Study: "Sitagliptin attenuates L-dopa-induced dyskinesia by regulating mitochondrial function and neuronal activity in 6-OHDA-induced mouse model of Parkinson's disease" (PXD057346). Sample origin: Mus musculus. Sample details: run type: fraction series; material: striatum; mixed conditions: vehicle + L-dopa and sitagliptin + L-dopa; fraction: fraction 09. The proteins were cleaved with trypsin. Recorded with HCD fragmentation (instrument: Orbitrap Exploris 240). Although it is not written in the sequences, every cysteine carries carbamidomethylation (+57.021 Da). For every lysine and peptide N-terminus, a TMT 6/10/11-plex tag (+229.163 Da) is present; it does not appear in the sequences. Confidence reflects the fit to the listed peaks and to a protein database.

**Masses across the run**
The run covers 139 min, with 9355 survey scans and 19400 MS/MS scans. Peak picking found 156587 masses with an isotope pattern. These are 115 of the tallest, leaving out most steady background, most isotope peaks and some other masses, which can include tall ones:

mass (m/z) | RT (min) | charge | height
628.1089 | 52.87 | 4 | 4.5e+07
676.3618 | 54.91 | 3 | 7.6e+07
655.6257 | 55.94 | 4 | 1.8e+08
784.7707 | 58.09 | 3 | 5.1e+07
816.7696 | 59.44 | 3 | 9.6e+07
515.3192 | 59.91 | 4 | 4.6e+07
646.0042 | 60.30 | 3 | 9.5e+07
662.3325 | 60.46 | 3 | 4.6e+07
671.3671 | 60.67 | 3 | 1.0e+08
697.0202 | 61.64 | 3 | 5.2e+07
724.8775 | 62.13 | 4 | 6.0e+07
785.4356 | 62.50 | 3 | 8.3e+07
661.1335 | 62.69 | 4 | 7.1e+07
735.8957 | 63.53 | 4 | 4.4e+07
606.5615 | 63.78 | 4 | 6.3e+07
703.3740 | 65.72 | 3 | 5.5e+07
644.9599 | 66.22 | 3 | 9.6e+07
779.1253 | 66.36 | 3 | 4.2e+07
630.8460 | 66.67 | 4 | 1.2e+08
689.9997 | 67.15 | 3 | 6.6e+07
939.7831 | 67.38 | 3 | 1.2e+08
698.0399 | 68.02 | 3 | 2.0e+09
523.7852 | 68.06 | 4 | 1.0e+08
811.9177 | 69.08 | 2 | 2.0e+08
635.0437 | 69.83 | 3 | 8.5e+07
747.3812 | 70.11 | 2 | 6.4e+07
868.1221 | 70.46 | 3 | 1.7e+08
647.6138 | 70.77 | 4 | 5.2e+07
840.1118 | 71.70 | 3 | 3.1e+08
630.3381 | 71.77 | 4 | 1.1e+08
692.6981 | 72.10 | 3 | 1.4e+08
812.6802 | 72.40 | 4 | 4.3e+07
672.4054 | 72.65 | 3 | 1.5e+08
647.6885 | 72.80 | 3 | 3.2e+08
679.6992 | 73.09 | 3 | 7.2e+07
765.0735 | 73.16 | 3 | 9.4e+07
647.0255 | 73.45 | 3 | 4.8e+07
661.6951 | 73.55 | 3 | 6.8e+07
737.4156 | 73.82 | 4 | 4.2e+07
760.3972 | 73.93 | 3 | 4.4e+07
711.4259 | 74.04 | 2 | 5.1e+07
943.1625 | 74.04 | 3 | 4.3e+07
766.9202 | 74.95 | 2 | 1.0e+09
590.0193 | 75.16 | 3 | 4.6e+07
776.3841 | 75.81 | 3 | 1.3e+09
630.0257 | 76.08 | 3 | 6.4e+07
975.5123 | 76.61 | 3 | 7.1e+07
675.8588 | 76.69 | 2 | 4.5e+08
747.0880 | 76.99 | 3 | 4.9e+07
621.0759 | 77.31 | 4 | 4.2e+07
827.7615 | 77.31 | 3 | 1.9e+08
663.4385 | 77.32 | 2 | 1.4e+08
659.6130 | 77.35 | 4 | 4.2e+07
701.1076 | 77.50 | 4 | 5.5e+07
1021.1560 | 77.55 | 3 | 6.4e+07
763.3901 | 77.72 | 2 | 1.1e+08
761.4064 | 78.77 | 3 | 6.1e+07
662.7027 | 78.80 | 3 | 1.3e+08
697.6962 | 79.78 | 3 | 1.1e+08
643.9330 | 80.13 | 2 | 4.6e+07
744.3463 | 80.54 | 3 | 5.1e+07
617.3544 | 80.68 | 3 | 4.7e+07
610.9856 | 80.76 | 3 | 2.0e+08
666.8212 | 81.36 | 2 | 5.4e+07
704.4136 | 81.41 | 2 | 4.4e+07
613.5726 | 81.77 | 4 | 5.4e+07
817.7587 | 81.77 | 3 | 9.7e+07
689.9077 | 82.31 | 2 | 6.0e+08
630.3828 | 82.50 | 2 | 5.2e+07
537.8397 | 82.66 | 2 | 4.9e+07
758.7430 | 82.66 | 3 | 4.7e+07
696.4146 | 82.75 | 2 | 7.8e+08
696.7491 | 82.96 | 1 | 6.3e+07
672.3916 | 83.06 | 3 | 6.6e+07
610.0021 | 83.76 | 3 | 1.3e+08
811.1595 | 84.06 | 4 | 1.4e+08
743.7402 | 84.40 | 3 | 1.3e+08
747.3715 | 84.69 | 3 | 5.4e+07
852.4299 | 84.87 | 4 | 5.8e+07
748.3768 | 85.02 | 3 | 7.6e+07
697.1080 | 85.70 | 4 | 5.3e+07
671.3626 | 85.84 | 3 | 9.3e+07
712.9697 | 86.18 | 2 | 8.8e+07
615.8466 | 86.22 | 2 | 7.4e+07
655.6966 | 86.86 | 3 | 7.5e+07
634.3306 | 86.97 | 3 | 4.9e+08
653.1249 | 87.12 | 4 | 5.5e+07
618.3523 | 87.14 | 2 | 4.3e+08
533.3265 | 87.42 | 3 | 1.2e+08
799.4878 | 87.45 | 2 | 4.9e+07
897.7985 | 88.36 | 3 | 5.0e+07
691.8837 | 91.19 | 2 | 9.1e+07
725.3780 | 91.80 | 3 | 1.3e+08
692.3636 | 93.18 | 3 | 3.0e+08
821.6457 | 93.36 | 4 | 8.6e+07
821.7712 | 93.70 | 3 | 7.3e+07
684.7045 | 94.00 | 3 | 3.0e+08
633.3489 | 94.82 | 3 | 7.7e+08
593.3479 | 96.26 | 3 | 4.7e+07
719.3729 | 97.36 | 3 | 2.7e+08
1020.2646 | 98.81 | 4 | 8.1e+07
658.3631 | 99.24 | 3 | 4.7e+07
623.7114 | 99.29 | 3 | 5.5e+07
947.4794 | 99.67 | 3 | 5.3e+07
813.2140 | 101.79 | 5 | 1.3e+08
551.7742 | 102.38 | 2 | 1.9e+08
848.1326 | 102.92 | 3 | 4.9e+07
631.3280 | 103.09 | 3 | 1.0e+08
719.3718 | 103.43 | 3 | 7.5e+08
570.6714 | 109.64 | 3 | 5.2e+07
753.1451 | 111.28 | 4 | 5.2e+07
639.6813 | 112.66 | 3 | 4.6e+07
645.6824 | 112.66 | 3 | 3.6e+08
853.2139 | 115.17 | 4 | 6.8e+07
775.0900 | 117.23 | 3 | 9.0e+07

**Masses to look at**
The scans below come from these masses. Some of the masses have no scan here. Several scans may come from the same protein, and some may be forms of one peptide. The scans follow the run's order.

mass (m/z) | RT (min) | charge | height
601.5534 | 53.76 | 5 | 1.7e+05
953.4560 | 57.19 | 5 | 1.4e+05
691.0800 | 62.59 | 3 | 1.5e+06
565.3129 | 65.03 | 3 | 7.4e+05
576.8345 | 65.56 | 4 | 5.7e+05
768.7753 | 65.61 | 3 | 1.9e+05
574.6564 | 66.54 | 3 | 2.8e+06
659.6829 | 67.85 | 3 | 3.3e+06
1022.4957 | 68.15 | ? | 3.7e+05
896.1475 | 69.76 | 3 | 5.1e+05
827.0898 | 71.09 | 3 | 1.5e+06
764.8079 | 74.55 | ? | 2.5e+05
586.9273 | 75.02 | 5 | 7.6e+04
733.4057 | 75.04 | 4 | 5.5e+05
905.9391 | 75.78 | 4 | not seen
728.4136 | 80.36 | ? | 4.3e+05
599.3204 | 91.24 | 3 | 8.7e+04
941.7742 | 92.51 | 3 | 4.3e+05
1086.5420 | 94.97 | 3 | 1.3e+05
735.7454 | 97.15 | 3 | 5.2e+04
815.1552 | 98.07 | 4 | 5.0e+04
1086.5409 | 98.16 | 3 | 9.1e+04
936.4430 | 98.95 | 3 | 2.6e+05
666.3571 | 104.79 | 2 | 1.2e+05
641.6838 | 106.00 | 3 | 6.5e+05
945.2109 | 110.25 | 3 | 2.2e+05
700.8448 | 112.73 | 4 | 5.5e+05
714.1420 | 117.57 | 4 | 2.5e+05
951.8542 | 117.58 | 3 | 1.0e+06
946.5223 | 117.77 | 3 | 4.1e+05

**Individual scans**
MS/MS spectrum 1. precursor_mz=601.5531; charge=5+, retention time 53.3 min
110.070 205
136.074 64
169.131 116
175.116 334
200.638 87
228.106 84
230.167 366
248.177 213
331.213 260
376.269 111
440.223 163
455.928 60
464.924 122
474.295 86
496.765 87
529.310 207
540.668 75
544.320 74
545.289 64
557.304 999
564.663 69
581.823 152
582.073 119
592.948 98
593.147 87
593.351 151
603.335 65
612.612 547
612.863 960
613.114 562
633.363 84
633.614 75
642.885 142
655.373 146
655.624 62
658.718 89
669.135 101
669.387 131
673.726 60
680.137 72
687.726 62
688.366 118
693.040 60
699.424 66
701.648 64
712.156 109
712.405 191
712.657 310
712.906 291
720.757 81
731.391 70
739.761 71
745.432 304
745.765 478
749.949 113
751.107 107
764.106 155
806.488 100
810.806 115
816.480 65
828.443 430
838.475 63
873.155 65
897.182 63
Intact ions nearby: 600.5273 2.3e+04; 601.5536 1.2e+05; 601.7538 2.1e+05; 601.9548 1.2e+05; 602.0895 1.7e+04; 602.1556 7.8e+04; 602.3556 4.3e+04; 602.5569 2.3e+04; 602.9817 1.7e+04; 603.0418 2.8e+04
Fragment assignments:
175.116: y1
474.295: y4
603.335: y5
731.391: y6
828.443: y7
593.351: y8(2+)
642.885: y9(2+)
699.424: y10(2+)
749.949: y11(2+)
806.488: y12(2+)
751.107: y17(3+)
816.480: y19(3+)
331.213: b1
557.304: b3
464.924: b10(3+)
873.155: b19(3+)
688.366: b10-17(2+)
529.310: a3
712.405: int. KPQE
230.167: tag ion
Best hit: TPEPVPRRTEITIVKPQESVLR [very high]
Source protein: Septin-9 (Septin9, Q80UG5)

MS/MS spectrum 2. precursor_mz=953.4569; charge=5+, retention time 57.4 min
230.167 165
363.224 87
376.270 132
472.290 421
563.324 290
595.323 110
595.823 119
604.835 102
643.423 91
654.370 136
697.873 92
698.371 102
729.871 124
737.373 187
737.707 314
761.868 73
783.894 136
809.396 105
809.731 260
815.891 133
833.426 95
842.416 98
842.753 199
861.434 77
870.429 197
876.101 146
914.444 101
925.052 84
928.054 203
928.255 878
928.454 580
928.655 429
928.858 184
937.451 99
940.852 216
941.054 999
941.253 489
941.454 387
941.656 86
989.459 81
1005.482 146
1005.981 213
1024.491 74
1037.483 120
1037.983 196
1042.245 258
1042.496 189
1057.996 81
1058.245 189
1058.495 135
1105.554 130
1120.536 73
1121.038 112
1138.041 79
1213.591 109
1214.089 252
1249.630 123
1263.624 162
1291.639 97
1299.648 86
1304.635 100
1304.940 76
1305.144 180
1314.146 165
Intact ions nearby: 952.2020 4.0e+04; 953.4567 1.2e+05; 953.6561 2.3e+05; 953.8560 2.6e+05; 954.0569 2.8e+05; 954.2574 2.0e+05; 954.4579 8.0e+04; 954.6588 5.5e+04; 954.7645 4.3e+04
Fragment assignments:
376.270: y1
595.323: y8(2+)
761.868: y11(2+)
472.290: b2
363.224: b4(2+)
604.835: b9(2+)
654.370: b10(2+)
1105.554: b17(2+)
737.373: b17(3+)
1213.591: b19(2+)
809.396: b19(3+)
842.416: b20(3+)
876.101: b21(3+)
643.423: y4-64
563.324: y8-64(2+)
729.871: y11-64(2+)
1304.635: b21-18(2+)
1305.144: b21-17(2+)
230.167: tag ion
595.823: y8(2+) 13C
737.707: b17(3+) 13C
809.731: b19(3+) 13C
842.753: b20(3+) 13C
1214.089: b19(2+) 13C
Best hit: LEPRPSVAEVPYRNQEDSEVTPSCVGDM[Oxidation]ADNPRDAM[Oxidation]LK [high]
Source protein: Septin-9 (Septin9, Q80UG5)

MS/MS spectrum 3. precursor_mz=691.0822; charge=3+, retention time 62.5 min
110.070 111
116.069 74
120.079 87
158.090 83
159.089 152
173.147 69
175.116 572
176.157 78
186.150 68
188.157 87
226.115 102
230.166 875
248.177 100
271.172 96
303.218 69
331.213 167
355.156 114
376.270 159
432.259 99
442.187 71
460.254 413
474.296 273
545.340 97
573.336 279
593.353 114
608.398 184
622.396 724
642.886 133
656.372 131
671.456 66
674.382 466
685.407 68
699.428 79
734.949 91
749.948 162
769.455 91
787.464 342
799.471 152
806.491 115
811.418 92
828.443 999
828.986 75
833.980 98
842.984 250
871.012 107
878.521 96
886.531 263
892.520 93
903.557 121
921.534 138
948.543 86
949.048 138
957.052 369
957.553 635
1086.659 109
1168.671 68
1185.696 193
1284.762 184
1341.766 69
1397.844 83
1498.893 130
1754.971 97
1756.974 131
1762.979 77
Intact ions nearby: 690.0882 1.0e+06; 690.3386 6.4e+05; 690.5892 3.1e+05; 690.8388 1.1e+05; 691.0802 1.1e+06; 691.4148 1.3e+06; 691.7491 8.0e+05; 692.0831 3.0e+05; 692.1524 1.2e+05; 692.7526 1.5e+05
Compared with scan 1, this peptide measures about 932.50 Da lighter. The peaks in common include scan 1's y1, y4, y7, y8(2+), y9(2+), y10(2+), y11(2+) and y12(2+).
Fragment assignments:
175.116: y1
474.296: y4
828.443: y7
1185.696: y8
593.353: y8(2+)
1284.762: y9
642.886: y9(2+)
1397.844: y10
699.428: y10(2+)
1498.893: y11
749.948: y11(2+)
806.491: y12(2+)
871.012: y13(2+)
331.213: b1
460.254: b2
573.336: b3
674.382: b4
787.464: b5
886.531: b6
622.396: b7(2+)
734.949: b9(2+)
799.471: b10(2+)
842.984: b11(2+)
892.520: b12(2+)
158.090: y1-17
271.172: y2-17
811.418: y7-17
1168.671: y8-17
656.372: b4-18
769.455: b5-18
833.980: b11-18(2+)
303.218: a1
432.259: a2
545.340: a3
685.407: p-17(3+)
226.115: int. PQ
355.156: int. PQE
442.187: int. PQES
671.456: int. TIVK
230.166: tag ion
Best hit: TEITIVKPQESVLR [very high]
Source protein: Septin-9 (Septin9, Q80UG5)

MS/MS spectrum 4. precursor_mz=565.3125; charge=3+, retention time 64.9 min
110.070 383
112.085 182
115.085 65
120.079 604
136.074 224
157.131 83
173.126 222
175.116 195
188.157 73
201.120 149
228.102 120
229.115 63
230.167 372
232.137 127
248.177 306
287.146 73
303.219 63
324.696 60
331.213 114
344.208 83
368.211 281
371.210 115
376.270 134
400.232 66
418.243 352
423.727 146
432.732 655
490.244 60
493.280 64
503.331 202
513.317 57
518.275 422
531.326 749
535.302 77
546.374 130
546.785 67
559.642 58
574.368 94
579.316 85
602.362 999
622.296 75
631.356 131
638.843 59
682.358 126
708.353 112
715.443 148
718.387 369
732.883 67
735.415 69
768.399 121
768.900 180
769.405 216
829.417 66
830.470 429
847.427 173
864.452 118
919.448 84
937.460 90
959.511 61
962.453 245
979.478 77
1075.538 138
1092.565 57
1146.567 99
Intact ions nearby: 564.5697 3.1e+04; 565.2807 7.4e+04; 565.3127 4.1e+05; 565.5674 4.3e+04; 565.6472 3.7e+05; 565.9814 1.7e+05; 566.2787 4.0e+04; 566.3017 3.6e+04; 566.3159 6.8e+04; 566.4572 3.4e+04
Fragment assignments:
175.116: y1
232.137: y2
535.302: y4
324.696: y5(2+)
735.415: y6
368.211: y6(2+)
864.452: y7
432.732: y7(2+)
979.478: y8
490.244: y8(2+)
1092.565: y9
546.785: y9(2+)
638.843: y11(2+)
682.358: y12(2+)
331.213: b1
418.243: b2
531.326: b3
602.362: b4
715.443: b5
830.470: b6
959.511: b7
371.210: y3-17
518.275: y4-17
631.356: y5-17
718.387: y6-17
847.427: y7-17
423.727: y7-18(2+)
962.453: y8-17
1075.538: y9-17
1146.567: y10-17
400.232: b2-18
513.317: b3-18
303.219: a1
503.331: a3
574.368: a4
173.126: int. SL-28
201.120: int. SL
229.115: int. LD
112.085: R-17 immonium
120.079: F immonium
230.167: tag ion
Best hit: TSLALDESLFRGR [very high]
Source protein: Polyadenylate-binding protein 2 (Pabpn1, Q8CCS6)

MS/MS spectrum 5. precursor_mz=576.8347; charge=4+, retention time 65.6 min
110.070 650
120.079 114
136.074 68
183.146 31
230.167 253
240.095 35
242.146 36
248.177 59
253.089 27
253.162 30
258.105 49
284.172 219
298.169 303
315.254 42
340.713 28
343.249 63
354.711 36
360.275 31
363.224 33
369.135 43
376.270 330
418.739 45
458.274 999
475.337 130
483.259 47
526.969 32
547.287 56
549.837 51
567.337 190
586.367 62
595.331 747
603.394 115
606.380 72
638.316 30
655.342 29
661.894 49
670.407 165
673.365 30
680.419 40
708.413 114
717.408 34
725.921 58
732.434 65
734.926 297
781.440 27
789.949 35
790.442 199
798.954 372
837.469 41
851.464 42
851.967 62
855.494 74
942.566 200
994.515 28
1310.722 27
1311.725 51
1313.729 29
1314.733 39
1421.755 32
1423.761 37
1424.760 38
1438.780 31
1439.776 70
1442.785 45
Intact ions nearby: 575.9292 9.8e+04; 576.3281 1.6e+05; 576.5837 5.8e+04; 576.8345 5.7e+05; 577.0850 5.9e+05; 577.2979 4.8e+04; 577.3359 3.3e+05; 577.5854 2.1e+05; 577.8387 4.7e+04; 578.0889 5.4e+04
Fragment assignments:
376.270: y1
475.337: y2
603.394: y3
732.434: y4
942.566: y6
549.837: y7(2+)
606.380: y8(2+)
670.407: y9(2+)
734.926: y10(2+)
798.954: y11(2+)
855.494: y12(2+)
343.249: b1
458.274: b2
595.331: b3
298.169: b3(2+)
708.413: b4
354.711: b4(2+)
418.739: b5(2+)
483.259: b6(2+)
547.287: b7(2+)
851.464: b12(2+)
586.367: y3-17
661.894: y9-17(2+)
725.921: y10-18(2+)
789.949: y11-18(2+)
790.442: y11-17(2+)
673.365: b9-17(2+)
1442.785: b10-17
315.254: a1
567.337: a3
680.419: a4
240.095: int. QE-18
242.146: int. LQ
253.089: int. DH
258.105: int. QE
110.070: H immonium
230.167: tag ion
851.967: b12(2+) 13C
Best hit: IDHLQEQLRPLEQVK [very high]
Source protein: Calcium uniporter regulatory subunit MCUb, mitochondrial (Mcub, Q810S1)

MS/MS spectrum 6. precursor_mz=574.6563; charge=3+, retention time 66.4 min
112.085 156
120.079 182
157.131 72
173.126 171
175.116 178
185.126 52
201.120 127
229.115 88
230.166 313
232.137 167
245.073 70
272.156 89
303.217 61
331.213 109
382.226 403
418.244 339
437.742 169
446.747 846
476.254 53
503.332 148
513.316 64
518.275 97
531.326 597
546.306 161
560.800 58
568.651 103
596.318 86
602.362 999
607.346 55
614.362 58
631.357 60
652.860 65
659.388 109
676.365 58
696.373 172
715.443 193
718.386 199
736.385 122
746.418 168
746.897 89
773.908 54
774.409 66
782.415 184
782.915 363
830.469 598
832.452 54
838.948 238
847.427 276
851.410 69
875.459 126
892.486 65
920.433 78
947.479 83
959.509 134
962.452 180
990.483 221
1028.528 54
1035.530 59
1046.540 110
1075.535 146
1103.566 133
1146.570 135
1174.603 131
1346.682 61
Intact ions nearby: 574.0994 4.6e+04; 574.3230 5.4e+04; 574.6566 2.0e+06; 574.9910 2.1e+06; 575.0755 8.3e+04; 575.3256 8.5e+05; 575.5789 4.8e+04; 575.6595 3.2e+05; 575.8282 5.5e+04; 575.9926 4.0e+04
Against scan 4, the neutral mass is about 28.03 Da heavier. The peaks in common include that scan's b2, b3, b4, b5, b6, b7, y1 and y2. Moved by the same mass, divided by the ion's charge: scan 4's y6(2+) to 382.226, y7 to 892.486, y7(2+) to 446.747, y9(2+) to 560.800, y11(2+) to 652.860.
Fragment assignments:
175.116: y1
232.137: y2
382.226: y6(2+)
892.486: y7
446.747: y7(2+)
560.800: y9(2+)
596.318: y10(2+)
652.860: y11(2+)
696.373: y12(2+)
331.213: b1
418.244: b2
531.326: b3
602.362: b4
715.443: b5
830.469: b6
959.509: b7
1046.540: b8
546.306: y4-17
659.388: y5-17
746.418: y6-17
875.459: y7-17
437.742: y7-18(2+)
990.483: y8-17
1103.566: y9-17
1174.603: y10-17
513.316: b3-18
1028.528: b8-18
303.217: a1
503.332: a3
568.651: p-18(3+)
157.131: int. LA-28
173.126: int. SL-28
185.126: int. LA
201.120: int. SL
229.115: int. LD
245.073: int. DE
272.156: int. SLA
112.085: R-17 immonium
120.079: F immonium
230.166: tag ion
Best hit: TSLALDESLFR[Dimethyl]GR [high]
Source protein: Polyadenylate-binding protein 2 (Pabpn1, Q8CCS6)

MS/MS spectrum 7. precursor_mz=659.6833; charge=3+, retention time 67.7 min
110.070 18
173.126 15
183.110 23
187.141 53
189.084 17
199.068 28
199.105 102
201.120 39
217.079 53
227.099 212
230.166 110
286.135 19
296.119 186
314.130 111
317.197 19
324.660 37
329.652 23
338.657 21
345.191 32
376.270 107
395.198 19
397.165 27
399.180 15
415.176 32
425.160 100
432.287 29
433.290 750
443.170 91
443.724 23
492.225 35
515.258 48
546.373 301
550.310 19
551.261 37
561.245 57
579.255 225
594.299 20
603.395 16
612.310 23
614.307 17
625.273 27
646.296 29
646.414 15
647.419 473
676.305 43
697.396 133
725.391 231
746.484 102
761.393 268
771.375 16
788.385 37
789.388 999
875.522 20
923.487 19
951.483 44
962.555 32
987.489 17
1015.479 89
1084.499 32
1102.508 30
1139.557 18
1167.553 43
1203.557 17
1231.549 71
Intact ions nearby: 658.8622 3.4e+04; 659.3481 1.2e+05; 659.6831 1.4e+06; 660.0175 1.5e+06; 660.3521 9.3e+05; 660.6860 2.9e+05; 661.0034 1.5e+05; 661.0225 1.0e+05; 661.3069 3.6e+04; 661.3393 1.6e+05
Fragment assignments:
376.270: y1
433.290: y2
546.373: y3
647.419: y4
746.484: y5
875.522: y6
962.555: y7
345.191: b1
492.225: b2
579.255: b3
676.305: b4
789.388: b5
1015.479: b7
1102.508: b8
1231.549: b9
515.258: b3-64
561.245: b3-18
612.310: b4-64
725.391: b5-64
771.375: b5-18
951.483: b7-64
1084.499: b8-18
1167.553: b9-64
317.197: a1
551.261: a3
761.393: a5
987.489: a7
1203.557: a9
173.126: int. VT-28
183.110: int. VT-18
189.084: int. ES-28
199.068: int. ES-18
199.105: int. PE-28
201.120: int. VT
217.079: int. ES
227.099: int. PE
296.119: int. PES-18
314.130: int. PES
443.170: int. PESE
230.166: tag ion
Best hit: DM[Oxidation]SPLPESEVTLGK [very high]
Source protein: Microtubule-associated protein 4 (Map4, P27546)

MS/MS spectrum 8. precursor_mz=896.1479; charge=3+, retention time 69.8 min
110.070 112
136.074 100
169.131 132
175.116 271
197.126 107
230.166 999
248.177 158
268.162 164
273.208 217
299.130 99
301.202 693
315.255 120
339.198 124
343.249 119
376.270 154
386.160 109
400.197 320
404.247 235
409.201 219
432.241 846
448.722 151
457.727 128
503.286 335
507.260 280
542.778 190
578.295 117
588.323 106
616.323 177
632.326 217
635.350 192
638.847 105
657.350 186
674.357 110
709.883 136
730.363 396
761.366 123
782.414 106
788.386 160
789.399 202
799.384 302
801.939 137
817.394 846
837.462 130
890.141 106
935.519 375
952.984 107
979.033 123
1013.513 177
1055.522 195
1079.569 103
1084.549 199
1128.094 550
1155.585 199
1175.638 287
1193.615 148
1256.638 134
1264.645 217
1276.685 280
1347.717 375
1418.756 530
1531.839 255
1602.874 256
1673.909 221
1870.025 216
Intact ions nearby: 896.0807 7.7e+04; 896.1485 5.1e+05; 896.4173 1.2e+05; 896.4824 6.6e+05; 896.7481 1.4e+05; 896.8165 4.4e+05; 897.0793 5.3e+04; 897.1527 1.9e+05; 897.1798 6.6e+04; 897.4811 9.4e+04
Fragment assignments:
175.116: y1
503.286: y5
632.326: y6
761.366: y7
1175.638: y9
588.323: y9(2+)
1276.685: y10
638.847: y10(2+)
1347.717: y11
674.357: y11(2+)
1418.756: y12
709.883: y12(2+)
1531.839: y13
1602.874: y14
801.939: y14(2+)
1673.909: y15
837.462: y15(2+)
1870.025: y17
935.519: y17(2+)
979.033: y18(2+)
1079.569: y20(2+)
1128.094: y21(2+)
1193.615: y22(2+)
301.202: b1
432.241: b2
616.323: b4
730.363: b5
817.394: b6
1013.513: b8
1084.549: b9
1155.585: b10
799.384: b6-18
273.208: a1
404.247: a2
789.399: a6
890.141: p-18(3+)
169.131: int. PV-28
197.126: int. PV
268.162: int. PVA
299.130: int. PSN
339.198: int. PVAA
386.160: int. PSNS
230.166: tag ion
Best hit: AMPSNSPVAALAATGKEEGLSAR [very high]
Source protein: Vesicle-associated membrane protein-associated protein B (Vapb, Q9QY76)

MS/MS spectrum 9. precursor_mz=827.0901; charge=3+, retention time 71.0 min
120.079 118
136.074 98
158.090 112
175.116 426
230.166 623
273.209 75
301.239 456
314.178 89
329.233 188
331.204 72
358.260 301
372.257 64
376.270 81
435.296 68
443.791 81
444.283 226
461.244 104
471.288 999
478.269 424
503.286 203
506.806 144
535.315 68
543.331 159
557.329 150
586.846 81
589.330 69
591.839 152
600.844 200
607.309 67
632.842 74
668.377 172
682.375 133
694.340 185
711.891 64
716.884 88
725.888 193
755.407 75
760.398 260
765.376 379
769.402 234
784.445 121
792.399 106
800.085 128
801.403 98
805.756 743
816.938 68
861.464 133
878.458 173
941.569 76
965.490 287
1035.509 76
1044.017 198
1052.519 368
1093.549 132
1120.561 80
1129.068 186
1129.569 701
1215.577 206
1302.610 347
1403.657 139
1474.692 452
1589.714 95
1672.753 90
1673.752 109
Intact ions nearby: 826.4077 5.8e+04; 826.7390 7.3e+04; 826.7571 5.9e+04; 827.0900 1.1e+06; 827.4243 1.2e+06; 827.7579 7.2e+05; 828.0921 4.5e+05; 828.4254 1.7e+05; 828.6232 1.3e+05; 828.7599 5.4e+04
Fragment assignments:
175.116: y1
331.204: y3
478.269: y4
607.309: y5
694.340: y6
765.376: y7
878.458: y8
965.490: y9
1052.519: y10
1215.577: y11
1302.610: y12
1403.657: y13
1474.692: y14
1589.714: y15
329.233: b1
372.257: b3(2+)
503.286: b5(2+)
589.330: b7(2+)
632.842: b8(2+)
801.403: b11(2+)
158.090: y1-17
314.178: y3-17
461.244: y4-17
1672.753: y16-64
941.569: b5-64
792.399: b11-18(2+)
301.239: a1
358.260: a2
805.756: p-64(3+)
120.079: F immonium
136.074: Y immonium
230.166: tag ion
1673.752: y16-64 13C
Best hit: VGKM[Oxidation]DATSYSSIASEFGVR [very high]
Source protein: Protein disulfide-isomerase TMX3 (Tmx3, Q8BXZ1)

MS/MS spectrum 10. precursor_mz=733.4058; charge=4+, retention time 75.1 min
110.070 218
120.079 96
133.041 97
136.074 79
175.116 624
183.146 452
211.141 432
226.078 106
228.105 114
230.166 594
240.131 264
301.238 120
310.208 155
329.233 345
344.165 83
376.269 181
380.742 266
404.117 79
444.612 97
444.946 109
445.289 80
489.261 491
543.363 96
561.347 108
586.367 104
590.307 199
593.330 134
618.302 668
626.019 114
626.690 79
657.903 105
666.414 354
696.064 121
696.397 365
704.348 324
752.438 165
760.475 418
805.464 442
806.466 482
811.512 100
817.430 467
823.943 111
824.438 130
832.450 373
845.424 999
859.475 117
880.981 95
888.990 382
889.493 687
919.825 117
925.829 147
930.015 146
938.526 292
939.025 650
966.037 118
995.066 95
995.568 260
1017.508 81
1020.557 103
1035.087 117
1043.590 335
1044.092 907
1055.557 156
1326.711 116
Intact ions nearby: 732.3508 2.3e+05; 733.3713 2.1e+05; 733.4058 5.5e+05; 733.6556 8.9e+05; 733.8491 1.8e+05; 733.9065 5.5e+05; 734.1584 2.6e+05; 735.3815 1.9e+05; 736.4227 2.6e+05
Fragment assignments:
175.116: y1
760.475: y4
380.742: y4(2+)
666.414: y7(2+)
444.612: y7(3+)
752.438: y9(2+)
832.450: y10(2+)
888.990: y11(2+)
938.526: y12(2+)
626.019: y12(3+)
995.066: y13(2+)
1043.590: y14(2+)
696.064: y14(3+)
329.233: b1
489.261: b2
618.302: b3
845.424: b5
1055.557: b7
657.903: y7-17(2+)
823.943: y10-17(2+)
930.015: y12-17(2+)
1035.087: y14-17(2+)
301.238: a1
590.307: a3
817.430: a5
183.146: int. IP-28
211.141: int. IP
310.208: int. PIV
404.117: int. CEN
586.367: int. DIK
133.041: C(cam) immonium
230.166: tag ion
444.946: y7(3+) 13C
824.438: y10-17(2+) 13C
889.493: y11(2+) 13C
939.025: y12(2+) 13C
Best hit: VCENIPIVLCGN[Deamidated]KVDIKDR [very high]
Source protein: GTP-binding nuclear protein Ran (Ran, P62827)

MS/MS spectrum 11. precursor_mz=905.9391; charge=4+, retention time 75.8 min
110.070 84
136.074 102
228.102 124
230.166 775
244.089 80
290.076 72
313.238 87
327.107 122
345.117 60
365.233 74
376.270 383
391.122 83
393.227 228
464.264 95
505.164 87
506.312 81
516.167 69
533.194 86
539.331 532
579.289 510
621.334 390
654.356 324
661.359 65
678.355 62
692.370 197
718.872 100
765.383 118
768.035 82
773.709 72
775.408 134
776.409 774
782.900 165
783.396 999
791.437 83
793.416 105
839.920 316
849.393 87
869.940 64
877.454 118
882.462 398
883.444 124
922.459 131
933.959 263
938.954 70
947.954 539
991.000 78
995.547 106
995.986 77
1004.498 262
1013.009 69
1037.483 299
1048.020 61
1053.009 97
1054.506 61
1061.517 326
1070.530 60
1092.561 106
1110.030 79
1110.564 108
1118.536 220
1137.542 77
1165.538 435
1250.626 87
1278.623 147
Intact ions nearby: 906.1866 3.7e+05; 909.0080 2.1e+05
Fragment assignments:
376.270: y1
539.331: y2
654.356: y3
783.396: y4
882.462: y5
995.547: y6
1110.564: y7
393.227: b1
506.312: b2
621.334: b3
678.355: b4
791.437: b5
1092.561: b8
718.872: b11(2+)
782.900: b12(2+)
839.920: b13(2+)
883.444: b14(2+)
947.954: b15(2+)
1004.498: b16(2+)
1061.517: b17(2+)
1118.536: b18(2+)
765.383: y4-18
938.954: b15-18(2+)
995.986: b16-17(2+)
1053.009: b17-17(2+)
1110.030: b18-17(2+)
365.233: a1
244.089: int. QD
391.122: int. M[Oxidation]QD
505.164: int. NM[Oxidation]QD
136.074: Y immonium
230.166: tag ion
Best hit: YLDGLTAERTSQNSELNNM[Oxidation]QDLVEDYK [very high]
Source protein: Keratin, type II cytoskeletal 2 epidermal (KRT2, P35908, Homo sapiens) (or a close relative), a common contaminant

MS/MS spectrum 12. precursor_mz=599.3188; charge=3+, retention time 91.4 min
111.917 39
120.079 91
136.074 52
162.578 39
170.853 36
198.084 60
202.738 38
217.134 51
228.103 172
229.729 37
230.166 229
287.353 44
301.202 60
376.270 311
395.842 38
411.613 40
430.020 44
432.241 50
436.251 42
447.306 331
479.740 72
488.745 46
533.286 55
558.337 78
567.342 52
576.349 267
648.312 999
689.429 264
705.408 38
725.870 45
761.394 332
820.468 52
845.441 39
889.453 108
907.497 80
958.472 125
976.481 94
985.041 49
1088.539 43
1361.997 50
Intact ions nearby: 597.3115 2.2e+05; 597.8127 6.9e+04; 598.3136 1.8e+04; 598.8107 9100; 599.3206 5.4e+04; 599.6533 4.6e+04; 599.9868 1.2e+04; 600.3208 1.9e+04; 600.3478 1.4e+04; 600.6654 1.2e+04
Fragment assignments:
376.270: y1
447.306: y2
576.349: y3
689.429: y4
820.468: y5
907.497: y6
301.202: b1
432.241: b2
533.286: b3
648.312: b4
761.394: b5
889.453: b6
976.481: b7
558.337: y3-18
958.472: b7-18
230.166: tag ion
Best hit: AMTDLQSMLEAK [very high]
Source protein: Golgin subfamily A member 3 (Golga3, P55937)

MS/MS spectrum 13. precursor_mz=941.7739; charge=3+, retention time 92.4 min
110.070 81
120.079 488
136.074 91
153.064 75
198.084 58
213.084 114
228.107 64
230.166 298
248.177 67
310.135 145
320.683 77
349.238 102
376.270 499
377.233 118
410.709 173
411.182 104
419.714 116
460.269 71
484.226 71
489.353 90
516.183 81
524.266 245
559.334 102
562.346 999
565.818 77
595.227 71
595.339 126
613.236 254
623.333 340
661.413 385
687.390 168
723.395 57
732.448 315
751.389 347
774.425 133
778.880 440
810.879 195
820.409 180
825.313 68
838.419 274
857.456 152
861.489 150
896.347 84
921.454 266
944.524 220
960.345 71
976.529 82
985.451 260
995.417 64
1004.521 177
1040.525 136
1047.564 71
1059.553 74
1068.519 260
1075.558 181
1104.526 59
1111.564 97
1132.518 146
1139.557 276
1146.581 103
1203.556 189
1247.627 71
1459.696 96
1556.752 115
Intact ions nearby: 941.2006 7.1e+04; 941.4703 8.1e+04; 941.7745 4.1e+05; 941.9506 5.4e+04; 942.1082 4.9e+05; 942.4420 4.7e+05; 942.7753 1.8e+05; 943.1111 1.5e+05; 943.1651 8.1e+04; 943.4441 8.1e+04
Fragment assignments:
376.270: y1
562.346: y2
661.413: y3
732.448: y4
861.489: y5
810.879: y12(2+)
377.233: b1
985.451: b6
1132.518: b7
1203.556: b8
944.524: y6-64
1059.553: y7-64
1146.581: y8-64
1247.627: y9-64
1459.696: y11-64
1556.752: y12-64
778.880: y12-64(2+)
349.238: a1
1104.526: a7
310.135: int. PPD
411.182: int. PPDT
516.183: int. PDTSD
613.236: int. PPDTSD
120.079: F immonium
230.166: tag ion
Best hit: FM[Dioxidation]VQSMFAPPDTSDM[Oxidation]EAVWK [very low]; FMVQSM[Dioxidation]FAPPDTSDM[Oxidation]EAVWK [very low]
Source protein: Vesicle-associated membrane protein-associated protein B (Vapb, Q9QY76), if the peptide is right

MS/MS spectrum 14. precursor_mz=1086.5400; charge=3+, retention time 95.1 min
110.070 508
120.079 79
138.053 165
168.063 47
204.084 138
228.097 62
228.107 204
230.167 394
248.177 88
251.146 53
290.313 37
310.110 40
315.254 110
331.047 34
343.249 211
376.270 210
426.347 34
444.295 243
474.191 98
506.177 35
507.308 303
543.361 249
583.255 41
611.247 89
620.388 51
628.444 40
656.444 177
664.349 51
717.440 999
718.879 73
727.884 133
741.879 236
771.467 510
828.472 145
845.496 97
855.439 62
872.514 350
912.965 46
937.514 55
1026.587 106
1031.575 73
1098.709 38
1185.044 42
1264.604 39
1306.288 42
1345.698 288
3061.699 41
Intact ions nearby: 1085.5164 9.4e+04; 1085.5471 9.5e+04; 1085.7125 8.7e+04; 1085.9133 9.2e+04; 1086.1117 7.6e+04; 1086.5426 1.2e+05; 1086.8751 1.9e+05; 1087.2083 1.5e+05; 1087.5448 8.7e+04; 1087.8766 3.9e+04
Fragment assignments:
376.270: y1
507.308: y2
620.388: y3
717.440: y4
845.496: y5
1031.575: y6
343.249: b1
444.295: b2
543.361: b3
656.444: b4
771.467: b5
872.514: b6
1026.587: b8
1345.698: b11
741.879: b12(2+)
855.439: b14(2+)
828.472: y5-17
1185.044: y18-17(2+)
315.254: a1
628.444: a4
251.146: int. HI
310.110: int. GDH
474.191: int. PGFGD
611.247: int. PGFGDH
110.070: H immonium
120.079: F immonium
230.167: tag ion
Best hit: LTVIDTPGFGDHINNENCWQPIMK [very high]
Source protein: Septin-9 (Septin9, Q80UG5)

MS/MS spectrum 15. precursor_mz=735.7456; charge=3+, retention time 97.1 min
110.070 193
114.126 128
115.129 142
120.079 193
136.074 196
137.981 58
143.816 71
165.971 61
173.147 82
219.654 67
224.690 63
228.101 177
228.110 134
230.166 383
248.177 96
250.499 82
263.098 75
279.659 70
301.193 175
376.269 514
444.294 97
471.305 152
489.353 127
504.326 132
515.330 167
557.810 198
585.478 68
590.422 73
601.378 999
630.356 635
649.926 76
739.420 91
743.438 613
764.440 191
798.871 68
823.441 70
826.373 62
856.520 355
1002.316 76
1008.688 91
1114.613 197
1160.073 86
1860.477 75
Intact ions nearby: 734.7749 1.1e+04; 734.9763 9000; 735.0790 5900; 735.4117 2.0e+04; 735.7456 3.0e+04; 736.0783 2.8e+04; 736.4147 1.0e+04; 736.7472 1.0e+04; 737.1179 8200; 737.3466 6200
Fragment assignments:
376.269: y1
504.326: y2
601.378: y3
301.193: y3(2+)
764.440: y4
444.294: b2
515.330: b3
630.356: b4
743.438: b5
856.520: b6
1114.613: b9
136.074: Y immonium
230.166: tag ion
Best hit: ITADLLSNGIDVYPQK [very high]
Source protein: Septin-9 (Septin9, Q80UG5)

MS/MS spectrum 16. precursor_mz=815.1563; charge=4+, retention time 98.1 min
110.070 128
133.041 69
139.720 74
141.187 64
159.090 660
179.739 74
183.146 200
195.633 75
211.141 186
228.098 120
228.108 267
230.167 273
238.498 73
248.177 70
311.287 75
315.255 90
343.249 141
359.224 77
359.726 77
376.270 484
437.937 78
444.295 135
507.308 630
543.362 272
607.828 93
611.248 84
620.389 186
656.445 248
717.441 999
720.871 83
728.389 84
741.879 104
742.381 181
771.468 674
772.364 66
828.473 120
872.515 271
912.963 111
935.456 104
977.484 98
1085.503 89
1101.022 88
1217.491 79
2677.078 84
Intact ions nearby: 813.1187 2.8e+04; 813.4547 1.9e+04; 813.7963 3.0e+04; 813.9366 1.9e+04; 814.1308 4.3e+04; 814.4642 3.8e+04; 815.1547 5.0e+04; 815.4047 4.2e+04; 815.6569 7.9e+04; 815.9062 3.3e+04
The same neutral mass as scan 14, in a different charge state, but 3 min later. Shared peaks include scan 14's b4, b5, b6, b12(2+), y1, y2, y3 and y4.
Fragment assignments:
376.270: y1
507.308: y2
620.389: y3
717.441: y4
359.224: y4(2+)
343.249: b1
444.295: b2
543.362: b3
656.445: b4
771.468: b5
872.515: b6
741.879: b12(2+)
828.473: y5-17
315.255: a1
183.146: int. PI-28
211.141: int. PI
611.248: int. PGFGDH
110.070: H immonium
133.041: C(cam) immonium
159.090: W immonium
230.167: tag ion
742.381: b12(2+) 13C
Best hit: LTVIDTPGFGDHINNENCWQPIMK [high]
Source protein: Septin-9 (Septin9, Q80UG5)

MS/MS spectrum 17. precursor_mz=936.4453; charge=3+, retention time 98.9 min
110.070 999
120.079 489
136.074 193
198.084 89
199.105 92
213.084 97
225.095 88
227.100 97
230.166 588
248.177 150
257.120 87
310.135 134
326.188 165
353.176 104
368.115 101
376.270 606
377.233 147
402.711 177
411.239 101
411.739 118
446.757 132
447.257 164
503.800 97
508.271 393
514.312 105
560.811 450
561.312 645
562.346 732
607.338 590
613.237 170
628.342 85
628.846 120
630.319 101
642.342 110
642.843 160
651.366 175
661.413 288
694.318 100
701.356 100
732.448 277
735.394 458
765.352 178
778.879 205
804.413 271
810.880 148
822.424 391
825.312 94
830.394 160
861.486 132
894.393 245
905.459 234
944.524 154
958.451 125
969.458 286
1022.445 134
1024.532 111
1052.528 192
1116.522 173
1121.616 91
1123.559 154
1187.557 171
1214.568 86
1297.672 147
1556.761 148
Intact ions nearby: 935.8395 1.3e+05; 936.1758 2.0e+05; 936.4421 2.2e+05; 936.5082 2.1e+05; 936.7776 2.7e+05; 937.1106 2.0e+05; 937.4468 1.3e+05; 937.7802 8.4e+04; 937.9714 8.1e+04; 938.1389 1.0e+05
Fragment assignments:
376.270: y1
562.346: y2
661.413: y3
732.448: y4
861.486: y5
810.880: y12(2+)
377.233: b1
508.271: b2
607.338: b3
735.394: b4
822.424: b5
969.458: b6
1116.522: b7
1187.557: b8
944.524: y6-64
1556.761: y12-64
778.879: y12-64(2+)
804.413: b5-18
905.459: b6-64
1052.528: b7-64
1123.559: b8-64
213.084: int. PD
310.135: int. PPD
613.237: int. PPDTSD
120.079: F immonium
230.166: tag ion
Best hit: FMVQSM[Oxidation]FAPPDTSDM[Oxidation]EAVWK [very high]
Source protein: Vesicle-associated membrane protein-associated protein B (Vapb, Q9QY76)

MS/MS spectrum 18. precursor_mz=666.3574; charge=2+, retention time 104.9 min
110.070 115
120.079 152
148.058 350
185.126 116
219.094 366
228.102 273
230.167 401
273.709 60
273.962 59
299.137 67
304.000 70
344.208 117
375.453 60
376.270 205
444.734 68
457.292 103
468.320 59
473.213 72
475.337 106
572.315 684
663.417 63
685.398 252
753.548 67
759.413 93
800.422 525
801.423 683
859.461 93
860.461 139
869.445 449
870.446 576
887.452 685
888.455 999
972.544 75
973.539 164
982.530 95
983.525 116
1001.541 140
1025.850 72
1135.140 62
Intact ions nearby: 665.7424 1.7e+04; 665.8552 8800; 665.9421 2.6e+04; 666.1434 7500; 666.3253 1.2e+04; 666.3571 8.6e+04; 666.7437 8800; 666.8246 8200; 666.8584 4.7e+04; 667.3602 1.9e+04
Fragment assignments:
148.058: y1
219.094: y2
344.208: b1
457.292: b2
572.315: b3
685.398: b4
800.422: b5
887.452: b6
869.445: b6-18
982.530: b7-18
859.461: a6
185.126: int. IA
230.167: tag ion
983.525: b7-18 13C
Best hit: NLDLDSIIAE [very high]
Source protein: Keratin, type II cytoskeletal 2 epidermal (KRT2, P35908, Homo sapiens) (or a close relative), a common contaminant

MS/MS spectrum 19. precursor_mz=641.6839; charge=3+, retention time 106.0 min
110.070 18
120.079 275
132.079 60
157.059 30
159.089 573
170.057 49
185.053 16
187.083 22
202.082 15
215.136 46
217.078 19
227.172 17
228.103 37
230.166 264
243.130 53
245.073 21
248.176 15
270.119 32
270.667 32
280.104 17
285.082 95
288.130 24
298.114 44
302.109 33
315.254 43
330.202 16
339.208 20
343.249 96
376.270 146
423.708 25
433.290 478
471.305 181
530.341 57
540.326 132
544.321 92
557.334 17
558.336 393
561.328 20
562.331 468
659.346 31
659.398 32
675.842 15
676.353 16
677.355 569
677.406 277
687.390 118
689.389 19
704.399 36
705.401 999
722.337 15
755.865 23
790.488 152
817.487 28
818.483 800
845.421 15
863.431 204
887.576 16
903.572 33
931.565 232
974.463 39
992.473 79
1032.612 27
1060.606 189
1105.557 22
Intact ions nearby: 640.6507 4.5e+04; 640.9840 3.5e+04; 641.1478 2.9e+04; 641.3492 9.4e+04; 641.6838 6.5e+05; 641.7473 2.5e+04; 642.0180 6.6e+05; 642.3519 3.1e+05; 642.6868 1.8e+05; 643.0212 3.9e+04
Fragment assignments:
376.270: y1
433.290: y2
562.331: y3
677.355: y4
863.431: y5
992.473: y6
1105.557: y7
343.249: b1
471.305: b2
558.336: b3
705.401: b4
818.483: b5
931.565: b6
1060.606: b7
544.321: y3-18
659.346: y4-18
845.421: y5-18
423.708: y5-17(2+)
974.463: y6-18
540.326: b3-18
687.390: b4-18
315.254: a1
530.341: a3
677.406: a4
790.488: a5
903.572: a6
1032.612: a7
215.136: int. LE-28
217.078: int. DE-28
227.172: int. IL
243.130: int. LE
245.073: int. DE
302.109: int. WD
120.079: F immonium
159.089: W immonium
230.166: tag ion
Best hit: IQSFILEWDEGK [very high]
Source protein: Fibronectin type-III domain-containing protein 3A (Fndc3a, Q8BX90)

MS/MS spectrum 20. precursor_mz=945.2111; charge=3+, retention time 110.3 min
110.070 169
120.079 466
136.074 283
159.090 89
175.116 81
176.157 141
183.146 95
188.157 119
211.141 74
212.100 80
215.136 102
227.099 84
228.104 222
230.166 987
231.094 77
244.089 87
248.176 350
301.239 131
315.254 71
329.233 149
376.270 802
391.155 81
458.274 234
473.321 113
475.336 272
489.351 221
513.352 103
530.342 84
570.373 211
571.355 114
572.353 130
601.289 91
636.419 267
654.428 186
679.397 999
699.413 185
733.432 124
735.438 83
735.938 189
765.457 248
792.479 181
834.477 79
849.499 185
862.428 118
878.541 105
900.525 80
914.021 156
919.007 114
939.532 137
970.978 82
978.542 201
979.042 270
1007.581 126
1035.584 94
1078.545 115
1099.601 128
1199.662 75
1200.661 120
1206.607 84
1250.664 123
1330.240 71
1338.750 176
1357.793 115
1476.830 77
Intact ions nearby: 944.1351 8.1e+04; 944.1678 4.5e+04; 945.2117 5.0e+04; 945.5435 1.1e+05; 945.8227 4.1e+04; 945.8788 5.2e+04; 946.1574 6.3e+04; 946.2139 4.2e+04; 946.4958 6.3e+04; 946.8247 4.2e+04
Fragment assignments:
376.270: y1
489.351: y2
636.419: y3
765.457: y4
878.541: y5
1007.581: y6
1250.664: y8
1476.830: y10
329.233: b1
458.274: b2
571.355: b3
699.413: b4
572.353: b6(2+)
1357.793: b8
679.397: b8(2+)
735.938: b9(2+)
792.479: b10(2+)
849.499: b11(2+)
914.021: b12(2+)
978.542: b13(2+)
1099.601: b15(2+)
301.239: a1
939.532: p-17(3+)
244.089: int. NQ[Deamidated]
120.079: F immonium
230.166: tag ion
979.042: b13(2+) 13C
Best hit: VELQSKVDLLNQ[Deamidated]EIEFLK [moderate]; VELQSKVDLLN[Deamidated]QEIEFLK [very low]
Source protein: Keratin, type II cytoskeletal 2 epidermal (KRT2, P35908, Homo sapiens) (or a close relative), a common contaminant

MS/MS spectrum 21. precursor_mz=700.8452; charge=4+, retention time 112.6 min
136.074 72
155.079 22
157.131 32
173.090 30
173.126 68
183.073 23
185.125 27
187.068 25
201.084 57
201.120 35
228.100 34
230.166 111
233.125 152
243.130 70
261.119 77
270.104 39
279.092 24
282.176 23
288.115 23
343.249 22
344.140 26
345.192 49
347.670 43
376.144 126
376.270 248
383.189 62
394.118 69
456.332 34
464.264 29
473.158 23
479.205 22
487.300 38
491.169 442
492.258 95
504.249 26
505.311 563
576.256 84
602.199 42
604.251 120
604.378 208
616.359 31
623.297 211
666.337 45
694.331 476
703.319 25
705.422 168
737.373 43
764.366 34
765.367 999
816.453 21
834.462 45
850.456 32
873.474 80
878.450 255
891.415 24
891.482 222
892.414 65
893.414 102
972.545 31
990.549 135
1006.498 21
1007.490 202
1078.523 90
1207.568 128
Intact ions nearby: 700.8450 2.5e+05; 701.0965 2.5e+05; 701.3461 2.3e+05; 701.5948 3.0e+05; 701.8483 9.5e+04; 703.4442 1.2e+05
Fragment assignments:
376.270: y1
505.311: y2
604.378: y3
705.422: y4
834.462: y5
891.482: y6
990.549: y7
345.192: b1
492.258: b2
623.297: b3
694.331: b4
765.367: b5
878.450: b6
1007.490: b7
1078.523: b8
1207.568: b9
487.300: y2-18
816.453: y5-18
873.474: y6-18
972.545: y7-18
464.264: a2
666.337: a4
737.373: a5
850.456: a6
157.131: int. AL-28
173.090: int. EA-28
173.126: int. TV-28
183.073: int. EA-18
185.125: int. AL
187.068: int. GE
201.084: int. EA
201.120: int. TV
233.125: int. PY-28
243.130: int. LE
261.119: int. PY
270.104: int. GET-18
279.092: int. YD
288.115: int. GET
344.140: int. DDI
376.144: int. PYD
394.118: int. YDD
491.169: int. PYDD
604.251: int. PYDDI
703.319: int. PYDDIV
136.074: Y immonium
230.166: tag ion
Best hit: DFMAALEAEPYDDIVGETVEK [very high]
Source protein: Microtubule-associated protein 4 (Map4, P27546)

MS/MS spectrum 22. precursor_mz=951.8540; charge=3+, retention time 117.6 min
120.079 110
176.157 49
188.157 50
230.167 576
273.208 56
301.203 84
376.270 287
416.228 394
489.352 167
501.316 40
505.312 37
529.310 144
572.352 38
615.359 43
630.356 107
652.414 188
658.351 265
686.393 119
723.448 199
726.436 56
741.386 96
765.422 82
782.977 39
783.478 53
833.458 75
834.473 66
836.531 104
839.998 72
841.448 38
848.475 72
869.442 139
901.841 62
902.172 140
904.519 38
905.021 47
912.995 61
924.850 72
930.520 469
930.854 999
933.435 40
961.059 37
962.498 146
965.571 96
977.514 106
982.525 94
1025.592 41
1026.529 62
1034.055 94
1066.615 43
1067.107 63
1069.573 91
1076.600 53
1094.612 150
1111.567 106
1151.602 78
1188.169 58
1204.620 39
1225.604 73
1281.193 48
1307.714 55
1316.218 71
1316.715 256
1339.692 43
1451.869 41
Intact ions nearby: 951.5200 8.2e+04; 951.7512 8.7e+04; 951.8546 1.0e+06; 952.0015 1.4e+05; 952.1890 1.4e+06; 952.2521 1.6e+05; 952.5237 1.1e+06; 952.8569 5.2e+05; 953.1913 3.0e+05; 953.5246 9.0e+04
Fragment assignments:
376.270: y1
489.352: y2
652.414: y3
723.448: y4
836.531: y5
965.571: y6
1094.612: y7
1451.869: y8
726.436: y8(2+)
782.977: y9(2+)
839.998: y10(2+)
904.519: y11(2+)
961.059: y12(2+)
301.203: b1
416.228: b2
529.310: b3
658.351: b4
933.435: b6
1076.600: y7-18
741.386: b5-64
869.442: b6-64
982.525: b7-64
1111.567: b8-64
1225.604: b9-64
273.208: a1
501.316: a3
630.356: a4
930.520: p-64(3+)
230.167: tag ion
783.478: y9(2+) 13C
905.021: y11(2+) 13C
930.854: p-64(3+) 13C
Best hit: ADLEM[Oxidation]QIENLKEELAYLK [very high]
Source protein: Keratin, type I cytoskeletal 17 (Krt17, Q9QWL7) (or a close relative), a common contaminant

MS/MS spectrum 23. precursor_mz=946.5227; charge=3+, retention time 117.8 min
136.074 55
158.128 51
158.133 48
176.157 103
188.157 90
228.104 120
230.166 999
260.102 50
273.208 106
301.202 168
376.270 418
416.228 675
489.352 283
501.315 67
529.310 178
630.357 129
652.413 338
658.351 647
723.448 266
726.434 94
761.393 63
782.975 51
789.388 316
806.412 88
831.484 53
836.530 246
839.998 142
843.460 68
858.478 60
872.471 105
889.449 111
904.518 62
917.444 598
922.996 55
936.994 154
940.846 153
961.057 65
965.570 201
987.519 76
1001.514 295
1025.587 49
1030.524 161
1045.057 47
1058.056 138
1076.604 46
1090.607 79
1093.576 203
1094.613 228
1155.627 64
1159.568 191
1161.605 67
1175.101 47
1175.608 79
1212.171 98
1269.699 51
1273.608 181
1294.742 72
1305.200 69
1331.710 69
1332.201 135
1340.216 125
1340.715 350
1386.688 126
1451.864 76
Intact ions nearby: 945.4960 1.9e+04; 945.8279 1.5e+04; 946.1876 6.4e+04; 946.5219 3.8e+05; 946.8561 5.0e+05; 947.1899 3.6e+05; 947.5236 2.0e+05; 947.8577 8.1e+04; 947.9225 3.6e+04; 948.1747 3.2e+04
Against scan 22, this peptide measures about 15.99 Da lighter. Recurring here: scan 22's y6, y7, y8, y8(2+), y9(2+), y10(2+), y11(2+) and y12(2+). Shifted by that mass: that scan's b6 to 917.444.
Fragment assignments:
376.270: y1
489.352: y2
652.413: y3
723.448: y4
836.530: y5
965.570: y6
1094.613: y7
1451.864: y8
726.434: y8(2+)
782.975: y9(2+)
839.998: y10(2+)
904.518: y11(2+)
961.057: y12(2+)
1090.607: y14(2+)
301.202: b1
416.228: b2
529.310: b3
658.351: b4
789.388: b5
917.444: b6
1030.524: b7
1159.568: b8
1273.608: b9
1386.688: b10
872.471: b11(2+)
936.994: b12(2+)
1001.514: b13(2+)
1058.056: b14(2+)
1093.576: b15(2+)
1175.101: b16(2+)
1076.604: y7-18
831.484: y10-17(2+)
273.208: a1
501.315: a3
630.357: a4
761.393: a5
889.449: a6
940.846: p-17(3+)
260.102: int. MQ
136.074: Y immonium
230.166: tag ion
1175.608: b16(2+) 13C
Best hit: ADLEMQIENLKEELAYLK [very high]
Source protein: Keratin, type I cytoskeletal 17 (Krt17, Q9QWL7) (or a close relative), a common contaminant

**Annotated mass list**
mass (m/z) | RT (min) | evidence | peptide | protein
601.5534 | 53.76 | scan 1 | TPEPVPRRTEITIVKPQESVLR | Septin9
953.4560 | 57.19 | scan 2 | LEPRPSVAEVPYRNQEDSEVTPSCVGDM[Oxidation]ADNPRDAM[Oxidation]LK | Septin9
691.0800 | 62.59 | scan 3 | TEITIVKPQESVLR | Septin9
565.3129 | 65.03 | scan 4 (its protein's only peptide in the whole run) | TSLALDESLFRGR | Pabpn1 (rests on one peptide)
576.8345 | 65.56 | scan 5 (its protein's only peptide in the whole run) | IDHLQEQLRPLEQVK | Mcub (rests on one peptide)
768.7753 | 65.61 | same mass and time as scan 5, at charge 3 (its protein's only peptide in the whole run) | IDHLQEQLRPLEQVK | Mcub (rests on one peptide)
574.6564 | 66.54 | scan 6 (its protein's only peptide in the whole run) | TSLALDESLFR[Dimethyl]GR | Pabpn1 (rests on one peptide)
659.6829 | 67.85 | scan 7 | DM[Oxidation]SPLPESEVTLGK | Map4
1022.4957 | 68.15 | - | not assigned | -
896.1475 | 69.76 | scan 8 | AMPSNSPVAALAATGKEEGLSAR | Vapb
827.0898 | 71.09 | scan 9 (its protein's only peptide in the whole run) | VGKM[Oxidation]DATSYSSIASEFGVR | Tmx3 (rests on one peptide)
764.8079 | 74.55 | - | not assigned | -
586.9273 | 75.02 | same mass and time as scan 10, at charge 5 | VCENIPIVLCGN[Deamidated]KVDIKDR | Ran
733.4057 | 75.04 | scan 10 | VCENIPIVLCGN[Deamidated]KVDIKDR | Ran
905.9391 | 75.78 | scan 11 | YLDGLTAERTSQNSELNNM[Oxidation]QDLVEDYK | KRT2 of Homo sapiens (or a close relative), a contaminant
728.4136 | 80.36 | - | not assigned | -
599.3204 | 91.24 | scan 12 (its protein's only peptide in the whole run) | AMTDLQSMLEAK | Golga3 (rests on one peptide)
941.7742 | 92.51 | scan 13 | FM[Dioxidation]VQSMFAPPDTSDM[Oxidation]EAVWK (only a guess) | Vapb, if the peptide is right
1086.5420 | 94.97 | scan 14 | LTVIDTPGFGDHINNENCWQPIMK | Septin9
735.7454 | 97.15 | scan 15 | ITADLLSNGIDVYPQK | Septin9
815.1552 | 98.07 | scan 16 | LTVIDTPGFGDHINNENCWQPIMK | Septin9
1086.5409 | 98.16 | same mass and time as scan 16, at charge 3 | LTVIDTPGFGDHINNENCWQPIMK | Septin9
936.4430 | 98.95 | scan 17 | FMVQSM[Oxidation]FAPPDTSDM[Oxidation]EAVWK | Vapb
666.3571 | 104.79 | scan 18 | NLDLDSIIAE | KRT2 of Homo sapiens (or a close relative), a contaminant
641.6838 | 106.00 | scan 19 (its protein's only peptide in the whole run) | IQSFILEWDEGK | Fndc3a (rests on one peptide)
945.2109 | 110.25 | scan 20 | VELQSKVDLLNQ[Deamidated]EIEFLK (site uncertain) | KRT2 of Homo sapiens (or a close relative), a contaminant
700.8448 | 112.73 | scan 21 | DFMAALEAEPYDDIVGETVEK | Map4
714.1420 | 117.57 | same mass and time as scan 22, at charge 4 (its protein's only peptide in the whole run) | ADLEM[Oxidation]QIENLKEELAYLK | Krt17 (or a close relative), a contaminant (rests on one peptide)
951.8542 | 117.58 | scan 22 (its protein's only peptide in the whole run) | ADLEM[Oxidation]QIENLKEELAYLK | Krt17 (or a close relative), a contaminant (rests on one peptide)
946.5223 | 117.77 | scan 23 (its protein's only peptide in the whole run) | ADLEMQIENLKEELAYLK | Krt17 (or a close relative), a contaminant (rests on one peptide)

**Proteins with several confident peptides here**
- Scans 1, 2, 3, 14, 15 and 16: 5 peptides of Septin-9 (Septin9, Q80UG5). These scans cover residues 143-164, 223-260, 356-379 and 459-474 of its 583 residues.
- Scans 7 and 21: 2 peptides of Microtubule-associated protein 4 (Map4, P27546). These scans cover residues 24-44 and 473-486 of its 1125 residues.
- Scans 8 and 17: 2 peptides of Vesicle-associated membrane protein-associated protein B (Vapb, Q9QY76). These scans cover residues 88-107 and 201-223 of its 243 residues. Scan 13 may belong here too.
- Scans 11, 18 and 20: 3 peptides of Keratin, type II cytoskeletal 2 epidermal (KRT2, P35908, Homo sapiens), a common contaminant. These scans cover residues 239-265, 297-314 and 342-351 of its 639 residues. 1 of the peptides could also come from a close relative.